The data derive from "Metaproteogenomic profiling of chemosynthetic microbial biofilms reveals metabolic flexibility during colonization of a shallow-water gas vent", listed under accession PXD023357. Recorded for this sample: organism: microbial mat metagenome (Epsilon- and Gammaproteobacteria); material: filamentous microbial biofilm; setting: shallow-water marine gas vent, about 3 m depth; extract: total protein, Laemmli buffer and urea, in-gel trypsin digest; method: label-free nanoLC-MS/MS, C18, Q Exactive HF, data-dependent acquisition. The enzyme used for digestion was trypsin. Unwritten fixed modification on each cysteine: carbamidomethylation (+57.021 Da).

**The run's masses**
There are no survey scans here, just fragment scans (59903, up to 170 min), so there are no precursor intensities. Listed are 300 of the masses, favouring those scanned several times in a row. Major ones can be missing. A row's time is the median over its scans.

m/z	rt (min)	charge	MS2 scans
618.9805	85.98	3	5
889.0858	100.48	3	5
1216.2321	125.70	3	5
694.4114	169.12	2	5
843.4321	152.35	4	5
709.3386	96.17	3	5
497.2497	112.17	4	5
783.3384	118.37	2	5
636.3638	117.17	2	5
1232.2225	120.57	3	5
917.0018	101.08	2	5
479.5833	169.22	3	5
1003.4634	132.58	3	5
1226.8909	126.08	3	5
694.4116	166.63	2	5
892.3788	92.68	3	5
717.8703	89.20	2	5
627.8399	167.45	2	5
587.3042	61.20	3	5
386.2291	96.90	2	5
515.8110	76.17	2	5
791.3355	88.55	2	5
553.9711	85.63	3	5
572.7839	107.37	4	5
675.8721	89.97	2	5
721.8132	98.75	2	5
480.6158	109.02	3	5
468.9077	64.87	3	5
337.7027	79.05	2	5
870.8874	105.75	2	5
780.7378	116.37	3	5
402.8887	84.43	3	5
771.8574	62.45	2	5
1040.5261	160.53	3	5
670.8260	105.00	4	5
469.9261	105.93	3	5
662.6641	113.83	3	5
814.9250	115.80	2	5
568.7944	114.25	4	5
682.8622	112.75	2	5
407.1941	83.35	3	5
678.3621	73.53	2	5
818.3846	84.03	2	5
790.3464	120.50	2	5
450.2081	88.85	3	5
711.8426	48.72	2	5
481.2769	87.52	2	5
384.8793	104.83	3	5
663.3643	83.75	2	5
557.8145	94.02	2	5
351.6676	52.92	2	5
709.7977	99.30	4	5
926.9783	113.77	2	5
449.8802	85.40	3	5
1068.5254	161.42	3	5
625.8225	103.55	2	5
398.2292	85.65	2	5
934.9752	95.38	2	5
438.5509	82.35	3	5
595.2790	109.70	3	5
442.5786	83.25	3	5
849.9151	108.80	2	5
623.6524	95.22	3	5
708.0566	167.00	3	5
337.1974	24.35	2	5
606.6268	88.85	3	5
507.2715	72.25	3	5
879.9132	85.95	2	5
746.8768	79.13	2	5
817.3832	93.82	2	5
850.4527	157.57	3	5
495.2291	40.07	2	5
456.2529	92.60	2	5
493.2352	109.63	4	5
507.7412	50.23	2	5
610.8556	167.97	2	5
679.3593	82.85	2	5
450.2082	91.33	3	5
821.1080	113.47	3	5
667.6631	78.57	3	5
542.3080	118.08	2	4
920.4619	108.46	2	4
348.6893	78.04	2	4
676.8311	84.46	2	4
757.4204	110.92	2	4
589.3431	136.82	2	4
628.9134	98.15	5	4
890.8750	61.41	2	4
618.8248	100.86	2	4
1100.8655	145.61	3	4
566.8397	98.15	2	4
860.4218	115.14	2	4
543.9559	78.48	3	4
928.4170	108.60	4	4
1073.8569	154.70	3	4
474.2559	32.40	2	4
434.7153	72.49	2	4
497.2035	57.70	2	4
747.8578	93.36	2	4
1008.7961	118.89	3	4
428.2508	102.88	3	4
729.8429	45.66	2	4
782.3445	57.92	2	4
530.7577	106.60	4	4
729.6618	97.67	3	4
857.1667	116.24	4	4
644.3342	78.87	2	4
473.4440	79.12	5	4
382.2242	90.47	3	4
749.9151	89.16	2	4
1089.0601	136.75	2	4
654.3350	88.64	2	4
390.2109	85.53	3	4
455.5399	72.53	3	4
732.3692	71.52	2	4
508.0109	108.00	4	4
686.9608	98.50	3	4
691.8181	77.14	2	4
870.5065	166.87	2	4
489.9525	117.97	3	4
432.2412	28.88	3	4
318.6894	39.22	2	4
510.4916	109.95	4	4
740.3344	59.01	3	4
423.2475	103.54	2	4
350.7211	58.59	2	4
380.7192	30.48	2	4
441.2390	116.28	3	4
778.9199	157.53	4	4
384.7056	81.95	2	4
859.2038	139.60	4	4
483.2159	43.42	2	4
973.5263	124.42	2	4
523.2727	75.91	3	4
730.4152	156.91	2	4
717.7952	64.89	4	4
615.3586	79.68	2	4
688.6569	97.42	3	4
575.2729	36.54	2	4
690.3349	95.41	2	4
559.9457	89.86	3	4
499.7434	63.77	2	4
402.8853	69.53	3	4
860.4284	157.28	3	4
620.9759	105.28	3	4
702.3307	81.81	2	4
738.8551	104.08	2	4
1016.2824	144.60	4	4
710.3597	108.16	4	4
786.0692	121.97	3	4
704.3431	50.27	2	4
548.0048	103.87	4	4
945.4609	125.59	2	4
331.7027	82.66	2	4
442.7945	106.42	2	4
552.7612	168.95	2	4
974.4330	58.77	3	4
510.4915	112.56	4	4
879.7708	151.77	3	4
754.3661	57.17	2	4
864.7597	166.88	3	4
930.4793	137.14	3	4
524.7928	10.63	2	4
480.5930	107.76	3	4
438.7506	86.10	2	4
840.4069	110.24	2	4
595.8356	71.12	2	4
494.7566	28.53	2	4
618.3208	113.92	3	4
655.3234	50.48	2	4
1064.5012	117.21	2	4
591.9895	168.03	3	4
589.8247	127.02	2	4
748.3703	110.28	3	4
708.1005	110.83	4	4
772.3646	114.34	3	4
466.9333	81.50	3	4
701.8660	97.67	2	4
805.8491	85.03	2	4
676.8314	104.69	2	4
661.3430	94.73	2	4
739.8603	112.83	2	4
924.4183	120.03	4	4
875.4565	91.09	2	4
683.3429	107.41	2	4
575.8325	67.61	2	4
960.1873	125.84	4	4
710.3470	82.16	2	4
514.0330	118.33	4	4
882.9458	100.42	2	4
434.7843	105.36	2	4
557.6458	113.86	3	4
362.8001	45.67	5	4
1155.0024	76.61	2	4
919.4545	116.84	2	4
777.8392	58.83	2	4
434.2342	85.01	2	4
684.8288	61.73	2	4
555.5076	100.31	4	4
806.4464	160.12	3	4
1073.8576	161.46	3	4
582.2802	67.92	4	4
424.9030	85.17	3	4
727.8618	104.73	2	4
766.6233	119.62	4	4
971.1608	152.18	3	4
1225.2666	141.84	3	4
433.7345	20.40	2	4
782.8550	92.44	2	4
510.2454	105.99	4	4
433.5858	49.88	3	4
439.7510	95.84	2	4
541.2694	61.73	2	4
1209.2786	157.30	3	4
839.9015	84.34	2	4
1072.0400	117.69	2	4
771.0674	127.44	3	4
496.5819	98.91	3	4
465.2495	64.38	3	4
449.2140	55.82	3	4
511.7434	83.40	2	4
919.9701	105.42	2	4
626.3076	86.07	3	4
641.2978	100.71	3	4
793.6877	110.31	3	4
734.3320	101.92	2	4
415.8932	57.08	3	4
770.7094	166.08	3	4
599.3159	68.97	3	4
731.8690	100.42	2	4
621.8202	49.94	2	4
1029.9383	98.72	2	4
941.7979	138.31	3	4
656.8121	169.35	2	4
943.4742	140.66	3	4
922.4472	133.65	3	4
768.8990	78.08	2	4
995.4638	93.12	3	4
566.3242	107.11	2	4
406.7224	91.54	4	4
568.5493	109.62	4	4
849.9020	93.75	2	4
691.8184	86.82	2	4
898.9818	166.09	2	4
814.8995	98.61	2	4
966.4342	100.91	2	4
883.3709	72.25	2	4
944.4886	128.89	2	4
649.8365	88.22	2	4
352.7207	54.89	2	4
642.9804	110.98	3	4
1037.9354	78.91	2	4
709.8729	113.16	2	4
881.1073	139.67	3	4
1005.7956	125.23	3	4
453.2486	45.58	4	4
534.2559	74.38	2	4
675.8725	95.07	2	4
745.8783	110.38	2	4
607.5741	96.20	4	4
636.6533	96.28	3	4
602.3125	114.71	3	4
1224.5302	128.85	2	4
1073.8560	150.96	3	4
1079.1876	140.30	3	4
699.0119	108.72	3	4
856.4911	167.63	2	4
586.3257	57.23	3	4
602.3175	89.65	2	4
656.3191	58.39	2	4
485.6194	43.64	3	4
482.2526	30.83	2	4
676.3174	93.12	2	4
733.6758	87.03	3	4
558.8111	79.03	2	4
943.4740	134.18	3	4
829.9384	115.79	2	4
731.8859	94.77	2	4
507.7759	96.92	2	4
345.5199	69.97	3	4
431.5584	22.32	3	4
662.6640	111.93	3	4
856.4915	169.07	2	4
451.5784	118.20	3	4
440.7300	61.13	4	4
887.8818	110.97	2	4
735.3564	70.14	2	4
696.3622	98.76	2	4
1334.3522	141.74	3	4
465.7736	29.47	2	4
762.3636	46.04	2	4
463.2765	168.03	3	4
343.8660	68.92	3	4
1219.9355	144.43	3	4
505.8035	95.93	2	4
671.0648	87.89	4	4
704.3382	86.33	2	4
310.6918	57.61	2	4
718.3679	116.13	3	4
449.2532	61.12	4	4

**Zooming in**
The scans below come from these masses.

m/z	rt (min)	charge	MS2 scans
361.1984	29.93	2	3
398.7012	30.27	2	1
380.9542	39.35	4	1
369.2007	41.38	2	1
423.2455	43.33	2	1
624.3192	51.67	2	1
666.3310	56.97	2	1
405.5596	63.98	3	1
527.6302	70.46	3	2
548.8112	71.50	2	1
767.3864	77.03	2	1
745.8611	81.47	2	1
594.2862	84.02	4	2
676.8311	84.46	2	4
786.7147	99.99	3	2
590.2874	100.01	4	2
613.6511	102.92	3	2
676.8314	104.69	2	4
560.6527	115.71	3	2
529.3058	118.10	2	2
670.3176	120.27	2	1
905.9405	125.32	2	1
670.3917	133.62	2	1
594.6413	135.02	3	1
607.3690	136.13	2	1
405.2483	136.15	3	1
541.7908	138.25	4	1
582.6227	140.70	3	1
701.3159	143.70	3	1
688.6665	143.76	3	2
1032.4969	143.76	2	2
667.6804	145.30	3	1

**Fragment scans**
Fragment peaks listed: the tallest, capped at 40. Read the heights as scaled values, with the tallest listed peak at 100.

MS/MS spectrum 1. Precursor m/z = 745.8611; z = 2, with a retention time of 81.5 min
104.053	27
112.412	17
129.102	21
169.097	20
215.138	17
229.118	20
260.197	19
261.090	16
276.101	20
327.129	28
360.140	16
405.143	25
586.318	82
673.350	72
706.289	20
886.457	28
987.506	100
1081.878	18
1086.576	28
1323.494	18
Sequence: SGMEVTNVSPNDLK, 99%
Annotated peaks:
y9: 987.51
y5: 586.32
y6: 673.35
y10: 1086.58
internal PND: 327.13
y8: 886.46
imm(M): 104.05
b4: 405.14
y1-H2O: 129.10
b3: 276.10
internal EV: 229.12
y2: 260.20
internal ME: 261.09

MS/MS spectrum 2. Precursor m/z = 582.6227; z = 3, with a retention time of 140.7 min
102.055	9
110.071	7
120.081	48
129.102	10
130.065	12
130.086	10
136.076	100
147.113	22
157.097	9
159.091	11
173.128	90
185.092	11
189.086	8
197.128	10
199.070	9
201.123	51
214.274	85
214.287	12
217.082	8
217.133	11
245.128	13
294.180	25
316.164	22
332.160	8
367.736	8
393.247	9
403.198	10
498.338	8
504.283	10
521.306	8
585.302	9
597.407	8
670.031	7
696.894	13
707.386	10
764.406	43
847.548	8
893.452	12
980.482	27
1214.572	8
Sequence: SLSPFAYSEGWQVFK, 99%
Annotated peaks:
imm(Y): 136.08
a2: 173.13
b2: 201.12
imm(F): 120.08
y6: 764.41
y8: 980.48
y2: 294.18
internal PFA: 316.16
y1: 147.11
internal PF: 245.13
y7: 893.45
internal PF-CO: 217.13
internal SP: 185.09
imm(W): 159.09
y5: 707.39
y4-NH3: 504.28
y1-H2O: 129.10
internal SPFA: 403.20
y3++: 197.13
y1-NH3: 130.09
imm(E): 102.06
internal SP-CO: 157.10
y3: 393.25
b6-H2O: 585.30
internal SE-H2O: 199.07
y10: 1214.57
internal SE-CO: 189.09
y4: 521.31
internal SPF: 332.16
internal SE: 217.08

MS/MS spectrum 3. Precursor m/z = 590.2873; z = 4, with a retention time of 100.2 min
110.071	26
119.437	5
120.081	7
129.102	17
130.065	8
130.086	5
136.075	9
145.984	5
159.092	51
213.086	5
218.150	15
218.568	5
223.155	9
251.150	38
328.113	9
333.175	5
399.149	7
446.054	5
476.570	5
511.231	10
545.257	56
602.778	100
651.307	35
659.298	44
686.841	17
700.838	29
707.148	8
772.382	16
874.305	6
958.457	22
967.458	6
Sequence: HLMEISQNHNPVWINPDDAK, 99%
Annotated peaks:
b10++: 602.78
y5: 545.26
imm(W): 159.09
y6: 659.30
b2: 251.15
b11++: 651.31
b12++: 700.84
imm(H): 110.07
y8: 958.46
y1-H2O: 129.10
y7: 772.38
y2: 218.15
b4: 511.23
a2: 223.16
internal PDD: 328.11
internal PDDA: 399.15
y3: 333.18
y1-NH3: 130.09
internal PD: 213.09

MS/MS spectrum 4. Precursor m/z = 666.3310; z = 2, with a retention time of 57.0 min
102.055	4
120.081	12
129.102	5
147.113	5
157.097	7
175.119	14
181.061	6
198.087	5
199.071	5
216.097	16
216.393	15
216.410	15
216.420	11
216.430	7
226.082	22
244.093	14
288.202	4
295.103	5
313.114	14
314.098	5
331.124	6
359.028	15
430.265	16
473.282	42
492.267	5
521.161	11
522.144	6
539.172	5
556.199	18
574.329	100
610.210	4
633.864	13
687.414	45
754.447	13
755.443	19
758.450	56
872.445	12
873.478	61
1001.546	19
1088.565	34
Sequence: ENSQDAITGQLR, 99%
Annotated peaks:
y5: 574.33
y8: 873.48
y7: 758.45
y6: 687.41
y4: 473.28
y10: 1088.57
b2-H2O: 226.08
y9: 1001.55
b5-H2O: 556.20
a2: 216.10
b3-H2O: 313.11
y1: 175.12
b2: 244.09
b3: 331.12
b3-NH3: 314.10
y9-H2O++: 492.27
y2: 288.20
a1: 102.06

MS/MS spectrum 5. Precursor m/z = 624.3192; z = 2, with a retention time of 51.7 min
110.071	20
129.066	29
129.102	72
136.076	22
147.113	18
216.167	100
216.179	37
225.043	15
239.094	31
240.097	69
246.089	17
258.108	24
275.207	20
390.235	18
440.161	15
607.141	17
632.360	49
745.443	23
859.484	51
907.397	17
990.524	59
Sequence: EQMNIEIDKK, 99%
Annotated peaks:
y1-H2O: 129.10
b2-H2O: 240.10
y8: 990.52
y7: 859.48
y5: 632.36
b2: 258.11
y6: 745.44
y2: 275.21
y3: 390.24
y1: 147.11
internal MN: 246.09

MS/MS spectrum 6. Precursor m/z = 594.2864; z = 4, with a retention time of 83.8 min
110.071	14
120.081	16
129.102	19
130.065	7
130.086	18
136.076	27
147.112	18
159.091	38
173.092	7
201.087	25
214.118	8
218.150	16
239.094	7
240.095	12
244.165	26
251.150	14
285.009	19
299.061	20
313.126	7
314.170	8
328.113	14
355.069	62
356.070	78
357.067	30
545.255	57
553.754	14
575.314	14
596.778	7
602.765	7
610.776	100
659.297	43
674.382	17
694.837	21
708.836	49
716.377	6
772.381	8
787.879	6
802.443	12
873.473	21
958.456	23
Against scan 3, the neutral mass is about 16.00 Da heavier. Recurring here: that scan's b2, y2, y5, y6, y7 and y8. Moved by the same mass, divided by the ion's charge: scan 3's b10++ to 610.78, b12++ to 708.84.
Sequence: HLM[+15.9949]EISQNHNPVWINPDDAK, 90%
Annotated peaks:
b10++: 610.78
y5: 545.26
b12++: 708.84
y6: 659.30
imm(W): 159.09
y8: 958.46
y12-NH3++: 694.84
y1-H2O: 129.10
y1: 147.11
y1-NH3: 130.09
y2: 218.15
b2: 251.15
imm(H): 110.07
internal PDD: 328.11
b9++: 553.75
y7: 772.38

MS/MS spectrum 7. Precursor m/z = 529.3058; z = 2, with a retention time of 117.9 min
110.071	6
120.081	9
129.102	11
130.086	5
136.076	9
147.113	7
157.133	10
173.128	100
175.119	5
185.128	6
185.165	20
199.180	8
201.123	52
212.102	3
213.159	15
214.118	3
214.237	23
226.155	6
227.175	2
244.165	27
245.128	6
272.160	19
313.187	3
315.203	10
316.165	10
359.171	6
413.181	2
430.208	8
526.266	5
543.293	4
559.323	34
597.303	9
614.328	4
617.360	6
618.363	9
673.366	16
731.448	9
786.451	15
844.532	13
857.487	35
Sequence: SLALNPFAPK, 99%
Annotated peaks:
a2: 173.13
b2: 201.12
y8: 857.49
y5: 559.32
y2: 244.17
b3: 272.16
y6: 673.37
y7: 786.45
y1-H2O: 129.10
internal PFA: 316.17
y3: 315.20
internal LA-CO: 157.13
imm(F): 120.08
internal NPFA: 430.21
y1: 147.11
internal LA: 185.13
internal PF: 245.13
y2-H2O: 226.16
internal NPF: 359.17
y1-NH3: 130.09
internal NP: 212.10

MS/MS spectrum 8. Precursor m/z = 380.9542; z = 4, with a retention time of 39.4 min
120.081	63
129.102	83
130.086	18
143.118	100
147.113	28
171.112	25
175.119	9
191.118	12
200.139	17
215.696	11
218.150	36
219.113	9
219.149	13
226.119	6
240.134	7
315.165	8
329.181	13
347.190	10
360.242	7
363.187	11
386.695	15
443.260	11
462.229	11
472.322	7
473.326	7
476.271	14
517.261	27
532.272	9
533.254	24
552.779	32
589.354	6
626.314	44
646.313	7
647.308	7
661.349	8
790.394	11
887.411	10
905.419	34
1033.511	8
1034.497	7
Sequence: VAVFAKDEKADEAK, 99%
Annotated peaks:
a2: 143.12
y1-H2O: 129.10
imm(F): 120.08
y11++: 626.31
y2: 218.15
y8: 905.42
y10++: 552.78
y1: 147.11
y9++: 517.26
b2: 171.11
y5: 533.25
y1-NH3: 130.09
y2-H2O: 200.14
y7-H2O++: 386.70
y3-H2O: 329.18
internal FA-CO: 191.12
y7: 790.39
y8-H2O: 887.41
y3: 347.19
internal FA: 219.11
y9: 1033.51
y6: 661.35
internal AKD: 315.17

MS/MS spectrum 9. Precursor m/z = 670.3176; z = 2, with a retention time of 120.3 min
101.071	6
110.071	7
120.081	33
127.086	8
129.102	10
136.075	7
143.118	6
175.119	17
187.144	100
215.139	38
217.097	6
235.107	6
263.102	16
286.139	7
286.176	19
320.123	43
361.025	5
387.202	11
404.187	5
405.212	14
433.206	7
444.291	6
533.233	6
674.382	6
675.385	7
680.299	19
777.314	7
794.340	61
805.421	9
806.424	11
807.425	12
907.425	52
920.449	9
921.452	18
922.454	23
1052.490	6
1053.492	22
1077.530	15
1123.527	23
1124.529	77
Sequence: TIAM[+15.9949]DMSEGLVR picked at isotope +1, 30%; or TIAMDM[+15.9949]SEGLVR picked at isotope +1, 15%; or something else, 55%
Annotated peaks (first sequence):
a2: 187.14
b2: 215.14
b3: 286.18
y1: 175.12
y7-H2O++: 387.20
y4: 444.29

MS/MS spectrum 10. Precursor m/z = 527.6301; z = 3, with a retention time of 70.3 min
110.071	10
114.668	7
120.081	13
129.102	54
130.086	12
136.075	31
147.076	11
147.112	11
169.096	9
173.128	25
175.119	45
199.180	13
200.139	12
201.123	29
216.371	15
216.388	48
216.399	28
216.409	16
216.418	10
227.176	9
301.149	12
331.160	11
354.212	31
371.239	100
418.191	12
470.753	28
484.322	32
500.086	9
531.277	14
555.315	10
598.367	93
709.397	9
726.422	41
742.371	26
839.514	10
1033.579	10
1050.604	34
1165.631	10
Sequence: LSSKDPNLQNIPVR, 99%
Annotated peaks:
y3: 371.24
y5: 598.37
y1: 175.12
y6: 726.42
y9: 1050.60
y4: 484.32
y3-NH3: 354.21
b2: 201.12
b7: 742.37
a2: 173.13
b5: 531.28
internal SSKD: 418.19
internal SKD: 331.16
y7: 839.51
y9-NH3: 1033.58
y10: 1165.63
y6-NH3: 709.40

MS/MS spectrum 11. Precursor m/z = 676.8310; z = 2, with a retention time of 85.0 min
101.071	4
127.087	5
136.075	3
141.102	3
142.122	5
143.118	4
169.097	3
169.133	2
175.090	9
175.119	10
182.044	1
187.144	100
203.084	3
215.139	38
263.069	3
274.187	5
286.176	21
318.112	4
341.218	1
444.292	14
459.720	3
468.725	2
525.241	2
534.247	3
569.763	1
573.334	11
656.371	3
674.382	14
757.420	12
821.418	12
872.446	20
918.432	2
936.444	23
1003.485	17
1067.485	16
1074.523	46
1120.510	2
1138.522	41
Sequence: TIAMDM[+15.9949]SE[+14.0157]GLVR, 55%; or something else, 45%
Annotated peaks:
a2: 187.14
y10-CH4SO: 1074.52
y10: 1138.52
b2: 215.14
y8: 936.44
b3: 286.18
y8-CH4SO: 872.45
y9-CH4SO: 1003.49
y9: 1067.49
y6: 674.38
y4: 444.29
y7-CH4SO: 757.42
y7: 821.42
y1: 175.12
internal AM-CO: 175.09
y2: 274.19
internal AMD: 318.11
y6-H2O: 656.37
internal AM: 203.08
y9++: 534.25
y8-H2O++: 459.72
internal DM[+15.9949]: 263.07
y9-H2O++: 525.24
y8-H2O: 918.43
y8++: 468.73
y10-H2O: 1120.51
y10++: 569.76

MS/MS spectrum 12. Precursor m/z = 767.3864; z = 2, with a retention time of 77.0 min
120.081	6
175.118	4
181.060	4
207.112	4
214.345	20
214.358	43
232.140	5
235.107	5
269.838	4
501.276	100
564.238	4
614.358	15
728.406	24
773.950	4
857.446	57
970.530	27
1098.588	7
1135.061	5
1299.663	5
Sequence: FSSNQIENIPATGR, 99%
Annotated peaks:
y5: 501.28
y8: 857.45
y9: 970.53
y7: 728.41
y6: 614.36
y10: 1098.59
imm(F): 120.08
y2: 232.14
b2: 235.11
y12: 1299.66
y1: 175.12
b5: 564.24
a2: 207.11

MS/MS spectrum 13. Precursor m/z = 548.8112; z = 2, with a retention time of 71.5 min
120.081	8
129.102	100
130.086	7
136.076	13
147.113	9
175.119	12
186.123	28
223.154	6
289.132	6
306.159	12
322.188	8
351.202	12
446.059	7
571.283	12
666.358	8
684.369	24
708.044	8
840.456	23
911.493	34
Sequence: GKAGVLGYGFK, 98%
Annotated peaks:
y1-H2O: 129.10
y9: 911.49
b2: 186.12
y6: 684.37
y8: 840.46
imm(Y): 136.08
y3: 351.20
y5: 571.28
y1: 147.11
imm(F): 120.08
y1-NH3: 130.09

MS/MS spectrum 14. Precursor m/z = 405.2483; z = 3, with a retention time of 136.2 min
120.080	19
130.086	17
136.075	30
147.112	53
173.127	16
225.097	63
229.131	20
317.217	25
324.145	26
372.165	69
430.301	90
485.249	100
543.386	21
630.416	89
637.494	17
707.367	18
Sequence: HSFIVSLLGIK, 99%
Annotated peaks:
b4: 485.25
y4: 430.30
y6: 630.42
b3: 372.17
b2: 225.10
y1: 147.11
y3: 317.22
y5: 543.39
imm(F): 120.08
y1-NH3: 130.09

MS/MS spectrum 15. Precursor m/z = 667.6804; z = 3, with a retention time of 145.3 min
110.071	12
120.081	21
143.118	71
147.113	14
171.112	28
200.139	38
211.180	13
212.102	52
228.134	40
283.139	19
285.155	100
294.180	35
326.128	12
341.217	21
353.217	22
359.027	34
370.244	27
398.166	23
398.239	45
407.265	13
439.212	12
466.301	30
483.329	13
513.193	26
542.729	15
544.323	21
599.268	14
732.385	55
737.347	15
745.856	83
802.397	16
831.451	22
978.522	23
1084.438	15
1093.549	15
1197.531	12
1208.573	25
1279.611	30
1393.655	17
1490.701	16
Sequence: GLNLLPNADDFVGMHIFK, 99%
Annotated peaks:
b3: 285.16
y13++: 745.86
a2: 143.12
y6: 732.39
internal PN: 212.10
b4: 398.24
internal LN: 228.13
internal LN-CO: 200.14
y2: 294.18
y11: 1279.61
b2: 171.11
a4: 370.24
internal PNADD: 513.19
y10: 1208.57
internal PNAD: 398.17
y8: 978.52
y7: 831.45
y4: 544.32
internal LNL: 341.22
imm(F): 120.08
internal PNA: 283.14
y12: 1393.66
y14++: 802.40
y13: 1490.70
y13-NH3++: 737.35
y9: 1093.55
y1: 147.11
y3: 407.27
internal GMH: 326.13
imm(H): 110.07
internal GMHI: 439.21

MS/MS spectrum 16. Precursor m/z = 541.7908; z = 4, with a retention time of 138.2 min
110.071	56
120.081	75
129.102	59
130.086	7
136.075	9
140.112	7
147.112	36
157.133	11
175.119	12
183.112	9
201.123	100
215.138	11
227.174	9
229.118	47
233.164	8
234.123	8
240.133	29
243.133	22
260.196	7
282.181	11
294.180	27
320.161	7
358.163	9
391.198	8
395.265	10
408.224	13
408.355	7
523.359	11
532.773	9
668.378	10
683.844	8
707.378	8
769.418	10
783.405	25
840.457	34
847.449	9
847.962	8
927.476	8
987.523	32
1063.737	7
Sequence: IN[+0.9840]IEQIEAQHFATFLNFK, 80%; or INIEQIEAQHFATFLNFK picked at isotope +1, 10%
Annotated peaks (first sequence):
a2: 201.12
imm(F): 120.08
y1-H2O: 129.10
imm(H): 110.07
b2: 229.12
y1: 147.11
y7: 840.46
y8: 987.52
y2: 294.18
y13++: 783.41
internal IE: 243.13
y3: 408.22
internal IE-CO: 215.14
y5: 668.38
y6: 769.42
y14++: 847.45
internal N[+0.9840]IE: 358.16
y3-NH3: 391.20
y1-NH3: 130.09
internal FAT: 320.16

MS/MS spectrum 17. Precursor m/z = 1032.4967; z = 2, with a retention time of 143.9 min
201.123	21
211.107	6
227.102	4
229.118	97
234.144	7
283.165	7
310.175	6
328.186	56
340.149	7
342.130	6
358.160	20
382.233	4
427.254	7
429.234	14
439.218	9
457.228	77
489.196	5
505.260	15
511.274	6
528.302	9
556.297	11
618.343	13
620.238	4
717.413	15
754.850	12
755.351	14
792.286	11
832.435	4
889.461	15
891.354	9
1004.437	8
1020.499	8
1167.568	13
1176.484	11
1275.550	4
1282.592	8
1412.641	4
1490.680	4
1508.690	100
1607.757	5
Sequence: VEVEVPEDYMGDVIGDVAK, 90%
Annotated peaks:
y14: 1508.69
b2: 229.12
b4: 457.23
b3: 328.19
a2: 201.12
internal EVE: 358.16
y14++ M+1: 755.35
a4: 429.23
y11: 1167.57
y14++: 754.85
b5: 556.30
a5: 528.30
b4-H2O: 439.22
y12: 1282.59
internal EVE-H2O: 340.15
b3-H2O: 310.18
b2-H2O: 211.11
internal PED: 342.13
y15: 1607.76
internal PE: 227.10
y14-H2O: 1490.68

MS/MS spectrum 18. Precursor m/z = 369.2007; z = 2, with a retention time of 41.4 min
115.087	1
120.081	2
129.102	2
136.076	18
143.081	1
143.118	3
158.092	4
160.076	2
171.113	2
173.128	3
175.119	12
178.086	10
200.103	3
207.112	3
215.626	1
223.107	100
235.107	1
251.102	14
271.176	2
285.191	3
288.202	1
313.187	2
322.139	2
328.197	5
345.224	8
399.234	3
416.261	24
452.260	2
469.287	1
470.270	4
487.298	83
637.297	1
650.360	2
Sequence: SYAAGLR, 99%
Annotated peaks:
a2: 223.11
y5: 487.30
y4: 416.26
imm(Y): 136.08
b2: 251.10
y1: 175.12
y3: 345.22
y3-NH3: 328.20
y1-NH3: 158.09
y5-NH3: 470.27
internal AAG: 200.10
internal GL-CO: 143.12
internal YA-CO: 207.11
y4-NH3: 399.23
y6: 650.36
b3: 322.14
y2-NH3: 271.18
internal GL: 171.11
internal AAGL: 313.19
internal AA-CO: 115.09
internal YA: 235.11
internal AA: 143.08
y2: 288.20

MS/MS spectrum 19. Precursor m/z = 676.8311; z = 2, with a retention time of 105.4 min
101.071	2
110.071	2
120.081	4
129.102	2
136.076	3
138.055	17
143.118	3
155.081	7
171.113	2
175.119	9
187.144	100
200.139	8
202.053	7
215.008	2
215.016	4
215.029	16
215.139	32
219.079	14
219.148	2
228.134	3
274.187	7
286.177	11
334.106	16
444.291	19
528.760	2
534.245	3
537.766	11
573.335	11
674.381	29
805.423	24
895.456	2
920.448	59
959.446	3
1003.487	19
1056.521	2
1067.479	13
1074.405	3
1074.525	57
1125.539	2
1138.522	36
Sequence: TIAM[+15.9949]DMSE[+14.0157]GLVR, 40%; or something else, 60%
Annotated peaks:
a2: 187.14
y8: 920.45
y10-CH4SO: 1074.53
y10: 1138.52
b2: 215.14
y6: 674.38
y7: 805.42
y4: 444.29
y9-CH4SO: 1003.49
internal AM[+15.9949]D: 334.11
internal AM[+15.9949]: 219.08
y9: 1067.48
b3: 286.18
y1: 175.12
y2: 274.19
internal GL-CO: 143.12
y9++: 534.25
internal GL: 171.11

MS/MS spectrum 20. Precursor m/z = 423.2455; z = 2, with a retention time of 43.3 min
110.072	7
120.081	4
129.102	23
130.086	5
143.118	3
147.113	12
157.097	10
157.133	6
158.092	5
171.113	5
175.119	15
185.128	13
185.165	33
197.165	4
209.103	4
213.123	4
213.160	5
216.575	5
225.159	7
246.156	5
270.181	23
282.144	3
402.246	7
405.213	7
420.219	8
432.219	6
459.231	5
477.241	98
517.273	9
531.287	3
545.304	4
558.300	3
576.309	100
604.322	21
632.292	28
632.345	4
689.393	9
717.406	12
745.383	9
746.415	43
Sequence: VGIVGSTGR, 99%
Annotated peaks:
y6: 576.31
y5: 477.24
y8: 746.42
internal IV-CO: 185.17
b3: 270.18
a2: 129.10
y1: 175.12
b2: 157.10
y7: 689.39
y4: 420.22
y1-NH3: 158.09
y5-H2O: 459.23
internal IV: 213.16
internal GI: 171.11
internal GI-CO: 143.12
y6-H2O: 558.30

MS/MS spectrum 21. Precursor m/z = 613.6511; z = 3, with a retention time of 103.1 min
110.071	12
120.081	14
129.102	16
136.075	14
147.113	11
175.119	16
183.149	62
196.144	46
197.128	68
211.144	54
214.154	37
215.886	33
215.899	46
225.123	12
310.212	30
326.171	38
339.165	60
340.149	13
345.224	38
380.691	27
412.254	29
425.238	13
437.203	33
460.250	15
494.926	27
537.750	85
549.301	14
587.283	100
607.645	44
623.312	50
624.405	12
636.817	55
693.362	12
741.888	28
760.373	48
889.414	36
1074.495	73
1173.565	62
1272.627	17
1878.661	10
Sequence: QLDPLVIGQDHYDVAR, 99%
Annotated peaks:
y10++: 587.28
y10: 1173.57
internal PL-CO: 183.15
b3-H2O: 339.17
y11++: 636.82
internal PL: 211.14
y5: 623.31
y6: 760.37
prec-H2O+++: 607.65
y3: 345.22
internal LDP: 326.17
a2: 214.15
b4-NH3: 437.20
internal PLV: 310.21
y13++: 741.89
y13+++: 494.93
y6++: 380.69
y11: 1272.63
y1: 175.12
y4: 460.25
b5-H2O: 549.30
imm(Y): 136.08
b3-NH3: 340.15
internal DPLV: 425.24
imm(H): 110.07
b2-NH3: 225.12
y12++: 693.36

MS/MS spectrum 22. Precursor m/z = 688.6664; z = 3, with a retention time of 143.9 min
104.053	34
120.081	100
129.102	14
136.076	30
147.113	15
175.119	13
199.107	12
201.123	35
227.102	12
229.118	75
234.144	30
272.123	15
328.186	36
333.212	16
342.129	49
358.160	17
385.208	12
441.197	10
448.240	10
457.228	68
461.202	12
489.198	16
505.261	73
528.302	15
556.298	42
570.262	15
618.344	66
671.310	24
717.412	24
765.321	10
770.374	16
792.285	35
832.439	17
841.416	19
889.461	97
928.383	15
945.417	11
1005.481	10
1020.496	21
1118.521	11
The same neutral mass as scan 17, at another charge and at about the same time. Shared peaks include scan 17's b2, b3, b4 and b5.
Sequence: VEVEVPEDYMGDVIGDVAK, 90%
Annotated peaks:
b2: 229.12
b4: 457.23
internal PED: 342.13
b5: 556.30
b3: 328.19
a2: 201.12
imm(M): 104.05
imm(Y): 136.08
internal EVE: 358.16
a5: 528.30
internal GDV: 272.12
y1: 147.11
y1-H2O: 129.10
internal GDVI: 385.21
internal VPED: 441.20

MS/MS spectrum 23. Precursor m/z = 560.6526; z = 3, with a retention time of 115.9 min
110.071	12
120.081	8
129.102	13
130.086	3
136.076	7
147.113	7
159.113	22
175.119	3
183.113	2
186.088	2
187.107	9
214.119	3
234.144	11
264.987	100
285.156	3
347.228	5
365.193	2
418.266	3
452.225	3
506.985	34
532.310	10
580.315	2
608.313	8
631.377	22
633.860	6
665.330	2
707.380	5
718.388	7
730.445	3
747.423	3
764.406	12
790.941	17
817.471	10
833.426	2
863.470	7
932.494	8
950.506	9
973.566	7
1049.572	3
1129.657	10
Sequence: VSGGLHGVGVSVVNALSK, 99%
Annotated peaks:
y6: 631.38
a2: 159.11
y17++: 790.94
y1-H2O: 129.10
b9: 764.41
imm(H): 110.07
y2: 234.14
y8: 817.47
y5: 532.31
y12: 1129.66
b11: 950.51
b2: 187.11
b7: 608.31
b11-H2O: 932.49
y1: 147.11
b10: 863.47
y10: 973.57
y13++: 633.86
y3: 347.23
b8: 707.38
internal VNA: 285.16
y4: 418.27
y16++: 747.42
y7: 730.45
y1-NH3: 130.09
internal VN: 214.12
b12: 1049.57
a7: 580.32
internal GGLH: 365.19
internal NA: 186.09

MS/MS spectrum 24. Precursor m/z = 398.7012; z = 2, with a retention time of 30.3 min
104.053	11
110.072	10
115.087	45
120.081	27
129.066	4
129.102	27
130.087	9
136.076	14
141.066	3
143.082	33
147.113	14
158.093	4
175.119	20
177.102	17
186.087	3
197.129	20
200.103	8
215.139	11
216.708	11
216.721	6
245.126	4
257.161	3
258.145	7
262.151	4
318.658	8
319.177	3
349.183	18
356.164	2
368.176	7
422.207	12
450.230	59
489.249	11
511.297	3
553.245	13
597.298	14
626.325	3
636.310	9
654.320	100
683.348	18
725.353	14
Sequence: AAGFTSSR, 99%
Annotated peaks:
y6: 654.32
y4: 450.23
a2: 115.09
b2: 143.08
imm(F): 120.08
y1: 175.12
y3: 349.18
y5: 597.30
y7: 725.35
y6-H2O: 636.31
y6-H2O++: 318.66
b3: 200.10
y2-NH3: 245.13
internal AG: 129.07
y1-NH3: 158.09
y2: 262.15

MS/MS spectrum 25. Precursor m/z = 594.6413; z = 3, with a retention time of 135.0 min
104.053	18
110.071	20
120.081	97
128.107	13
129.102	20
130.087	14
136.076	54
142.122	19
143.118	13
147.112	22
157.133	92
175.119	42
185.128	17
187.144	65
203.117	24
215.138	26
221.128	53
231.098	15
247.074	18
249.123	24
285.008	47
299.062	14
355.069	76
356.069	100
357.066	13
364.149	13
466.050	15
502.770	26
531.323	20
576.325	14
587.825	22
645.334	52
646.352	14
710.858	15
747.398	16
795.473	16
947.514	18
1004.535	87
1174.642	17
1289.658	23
Sequence: ITFMDGLGSLTDKIDR, 99%
Annotated peaks:
imm(F): 120.08
y9: 1004.54
a2: 187.14
internal TF-CO: 221.13
y12++: 645.33
y1: 175.12
y9++: 502.77
b2: 215.14
internal TF: 249.12
y12: 1289.66
y11++: 587.83
y4: 531.32
y8: 947.51
internal MD: 247.07
imm(M): 104.05
y11: 1174.64
y6: 747.40
y13++: 710.86
y5: 646.35

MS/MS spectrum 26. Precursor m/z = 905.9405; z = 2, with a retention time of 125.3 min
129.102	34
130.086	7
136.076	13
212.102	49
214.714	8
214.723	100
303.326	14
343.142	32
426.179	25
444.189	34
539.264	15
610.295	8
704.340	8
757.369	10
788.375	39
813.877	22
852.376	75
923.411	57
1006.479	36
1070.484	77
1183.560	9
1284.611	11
Sequence: AIPNMTIFAPSSN[+0.9840]ATM[+15.9949]K, 75%; or AIPNMTIFAP[+15.9949]SSN[+0.9840]ATMK, 5%; or something else, 20%
Annotated peaks (first sequence):
y10: 1070.48
y8: 852.38
y9: 923.41
y8-CH4SO: 788.38
y10-CH4SO: 1006.48
y1-H2O: 129.10
internal PNMT: 444.19
internal PNM: 343.14
y15++: 813.88
y12: 1284.61
y11: 1183.56
b6-H2O: 610.30
internal PNMTIF: 704.34
y1-NH3: 130.09

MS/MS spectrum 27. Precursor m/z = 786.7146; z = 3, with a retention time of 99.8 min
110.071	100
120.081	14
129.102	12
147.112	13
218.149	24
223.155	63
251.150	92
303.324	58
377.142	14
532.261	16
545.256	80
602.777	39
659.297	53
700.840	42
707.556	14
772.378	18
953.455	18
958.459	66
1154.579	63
The same neutral mass as scan 3, in a different charge state and at about the same time. Recurring here: scan 3's b2, b10++, b12++, y2, y5, y6, y7 and y8.
Sequence: HLMEISQNHNPVWINPDDAK, 90%
Annotated peaks:
imm(H): 110.07
b2: 251.15
y5: 545.26
y8: 958.46
a2: 223.16
y10: 1154.58
y6: 659.30
b12++: 700.84
b10++: 602.78
y2: 218.15
b8: 953.46
y7: 772.38
y1: 147.11
y1-H2O: 129.10

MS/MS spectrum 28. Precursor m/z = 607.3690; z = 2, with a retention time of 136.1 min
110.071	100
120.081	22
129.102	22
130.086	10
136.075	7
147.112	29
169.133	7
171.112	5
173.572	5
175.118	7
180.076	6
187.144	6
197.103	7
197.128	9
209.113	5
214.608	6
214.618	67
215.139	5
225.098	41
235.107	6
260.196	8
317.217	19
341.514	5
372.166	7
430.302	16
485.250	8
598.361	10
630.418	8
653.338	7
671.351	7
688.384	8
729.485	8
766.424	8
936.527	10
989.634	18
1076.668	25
The same neutral mass as scan 14, at another charge and at about the same time. The peaks in common include scan 14's b2, b3, b4, y1, y3, y4 and y6.
Sequence: HSFIVSLLGIK, 99%
Annotated peaks:
imm(H): 110.07
b2: 225.10
y1: 147.11
y10: 1076.67
imm(F): 120.08
y1-H2O: 129.10
y3: 317.22
y9: 989.63
y4: 430.30
prec-H2O++: 598.36
b9-H2O: 936.53
y1-NH3: 130.09
b7-H2O: 766.42
b4: 485.25
y6: 630.42
y2: 260.20
y7: 729.49
b3: 372.17
b6-H2O: 653.34
a2: 197.10
b6: 671.35
internal SF: 235.11
internal LG: 171.11

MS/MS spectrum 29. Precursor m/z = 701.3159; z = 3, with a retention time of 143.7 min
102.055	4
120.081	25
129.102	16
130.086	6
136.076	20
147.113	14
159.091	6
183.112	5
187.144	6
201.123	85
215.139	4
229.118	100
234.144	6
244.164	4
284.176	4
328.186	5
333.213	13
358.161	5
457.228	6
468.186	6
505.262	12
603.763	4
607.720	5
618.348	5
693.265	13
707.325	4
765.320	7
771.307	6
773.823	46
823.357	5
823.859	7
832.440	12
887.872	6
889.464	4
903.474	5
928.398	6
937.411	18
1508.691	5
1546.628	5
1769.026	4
Sequence: VEVEVPEDYMGDVIGDVAK with a calcium ion in place of two protons (+37.947 Da) (unlocalised), 40%; or something else, 60%
Annotated peaks:
b2: 229.12
a2: 201.12
y14++: 773.82
imm(Y): 136.08
y17++: 937.41
y1-H2O: 129.10
y1: 147.11
y15++ M+1: 823.86
b4: 457.23
y16++: 887.87
y17-H2O++: 928.40
y1-NH3: 130.09
internal EVE: 358.16
b3: 328.19
y14: 1546.63
y15++: 823.36
imm(E): 102.06

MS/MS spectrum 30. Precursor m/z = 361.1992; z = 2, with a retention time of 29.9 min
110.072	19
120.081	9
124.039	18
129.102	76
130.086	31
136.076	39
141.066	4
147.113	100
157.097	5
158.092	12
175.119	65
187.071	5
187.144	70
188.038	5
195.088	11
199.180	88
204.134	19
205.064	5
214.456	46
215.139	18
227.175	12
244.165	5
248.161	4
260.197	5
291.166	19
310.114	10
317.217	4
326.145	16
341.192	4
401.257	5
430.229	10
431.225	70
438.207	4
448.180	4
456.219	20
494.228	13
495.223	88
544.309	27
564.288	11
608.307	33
Sequence: LIGM[+15.9949]SGK, 98%
Annotated peaks:
y1: 147.11
y5: 495.22
a2: 199.18
y1-H2O: 129.10
y5-CH4SO: 431.23
y6: 608.31
y1-NH3: 130.09
y6-CH4SO: 544.31
y3: 291.17
y2: 204.13
b2: 227.18
internal GM[+15.9949]: 205.06

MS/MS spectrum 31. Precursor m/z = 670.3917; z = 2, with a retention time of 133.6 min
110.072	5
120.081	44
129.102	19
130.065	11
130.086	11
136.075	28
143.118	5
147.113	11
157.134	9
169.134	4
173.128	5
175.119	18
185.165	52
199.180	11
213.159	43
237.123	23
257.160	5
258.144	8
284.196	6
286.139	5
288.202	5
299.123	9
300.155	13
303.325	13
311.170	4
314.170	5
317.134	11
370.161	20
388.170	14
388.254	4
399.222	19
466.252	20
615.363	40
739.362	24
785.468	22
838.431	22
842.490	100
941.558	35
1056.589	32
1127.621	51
Sequence: VLADVGGLPMVIR, 99%
Annotated peaks:
y8: 842.49
a2: 185.17
y11: 1127.62
b2: 213.16
y5: 615.36
y9: 941.56
y10: 1056.59
y7: 785.47
b4: 399.22
y1: 175.12
internal LAD: 300.16
b3: 284.20
internal ADV: 286.14
y2: 288.20

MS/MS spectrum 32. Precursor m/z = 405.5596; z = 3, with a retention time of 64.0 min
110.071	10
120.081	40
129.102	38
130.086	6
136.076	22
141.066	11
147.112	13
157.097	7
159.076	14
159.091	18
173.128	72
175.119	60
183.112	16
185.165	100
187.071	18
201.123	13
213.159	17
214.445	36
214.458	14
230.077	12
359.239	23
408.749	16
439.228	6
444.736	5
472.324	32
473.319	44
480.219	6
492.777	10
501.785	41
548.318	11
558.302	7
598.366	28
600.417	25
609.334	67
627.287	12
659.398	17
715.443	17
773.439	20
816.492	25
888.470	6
Sequence: VLNDNWGIKR, 99%
Annotated peaks:
a2: 185.17
y1: 175.12
y4: 473.32
y6: 773.44
imm(W): 159.09
b2: 213.16
y5: 659.40
y9++: 558.30
y7: 888.47
y7++: 444.74

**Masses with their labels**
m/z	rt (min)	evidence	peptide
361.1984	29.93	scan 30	LIGM[+15.9949]SGK
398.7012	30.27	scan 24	AAGFTSSR
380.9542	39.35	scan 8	VAVFAKDEKADEAK
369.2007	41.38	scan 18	SYAAGLR
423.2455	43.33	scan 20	VGIVGSTGR
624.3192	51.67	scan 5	EQMNIEIDKK
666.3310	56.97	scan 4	ENSQDAITGQLR
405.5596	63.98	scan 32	VLNDNWGIKR
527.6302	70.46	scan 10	LSSKDPNLQNIPVR
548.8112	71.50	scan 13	GKAGVLGYGFK
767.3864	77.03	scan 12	FSSNQIENIPATGR
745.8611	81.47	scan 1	SGMEVTNVSPNDLK
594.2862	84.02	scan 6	HLM[+15.9949]EISQNHNPVWINPDDAK
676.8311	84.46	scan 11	TIAMDM[+15.9949]SE[+14.0157]GLVR (uncertain)
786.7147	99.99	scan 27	HLMEISQNHNPVWINPDDAK
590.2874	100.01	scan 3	HLMEISQNHNPVWINPDDAK
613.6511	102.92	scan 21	QLDPLVIGQDHYDVAR
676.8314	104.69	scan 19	TIAM[+15.9949]DMSE[+14.0157]GLVR (only a guess)
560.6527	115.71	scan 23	VSGGLHGVGVSVVNALSK
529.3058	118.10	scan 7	SLALNPFAPK
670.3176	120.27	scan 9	TIAM[+15.9949]DMSEGLVR picked at isotope +1 (only a guess)
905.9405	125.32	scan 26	AIPNMTIFAPSSN[+0.9840]ATM[+15.9949]K (uncertain)
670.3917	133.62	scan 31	VLADVGGLPMVIR
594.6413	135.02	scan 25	ITFMDGLGSLTDKIDR
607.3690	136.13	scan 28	HSFIVSLLGIK
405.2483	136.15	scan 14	HSFIVSLLGIK
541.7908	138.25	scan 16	IN[+0.9840]IEQIEAQHFATFLNFK (uncertain)
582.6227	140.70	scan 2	SLSPFAYSEGWQVFK
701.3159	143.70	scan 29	VEVEVPEDYMGDVIGDVAK and a calcium ion in place of two protons (+37.947 Da), position not fixed by the fragments (only a guess)
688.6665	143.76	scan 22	VEVEVPEDYMGDVIGDVAK
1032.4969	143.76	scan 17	VEVEVPEDYMGDVIGDVAK
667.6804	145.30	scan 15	GLNLLPNADDFVGMHIFK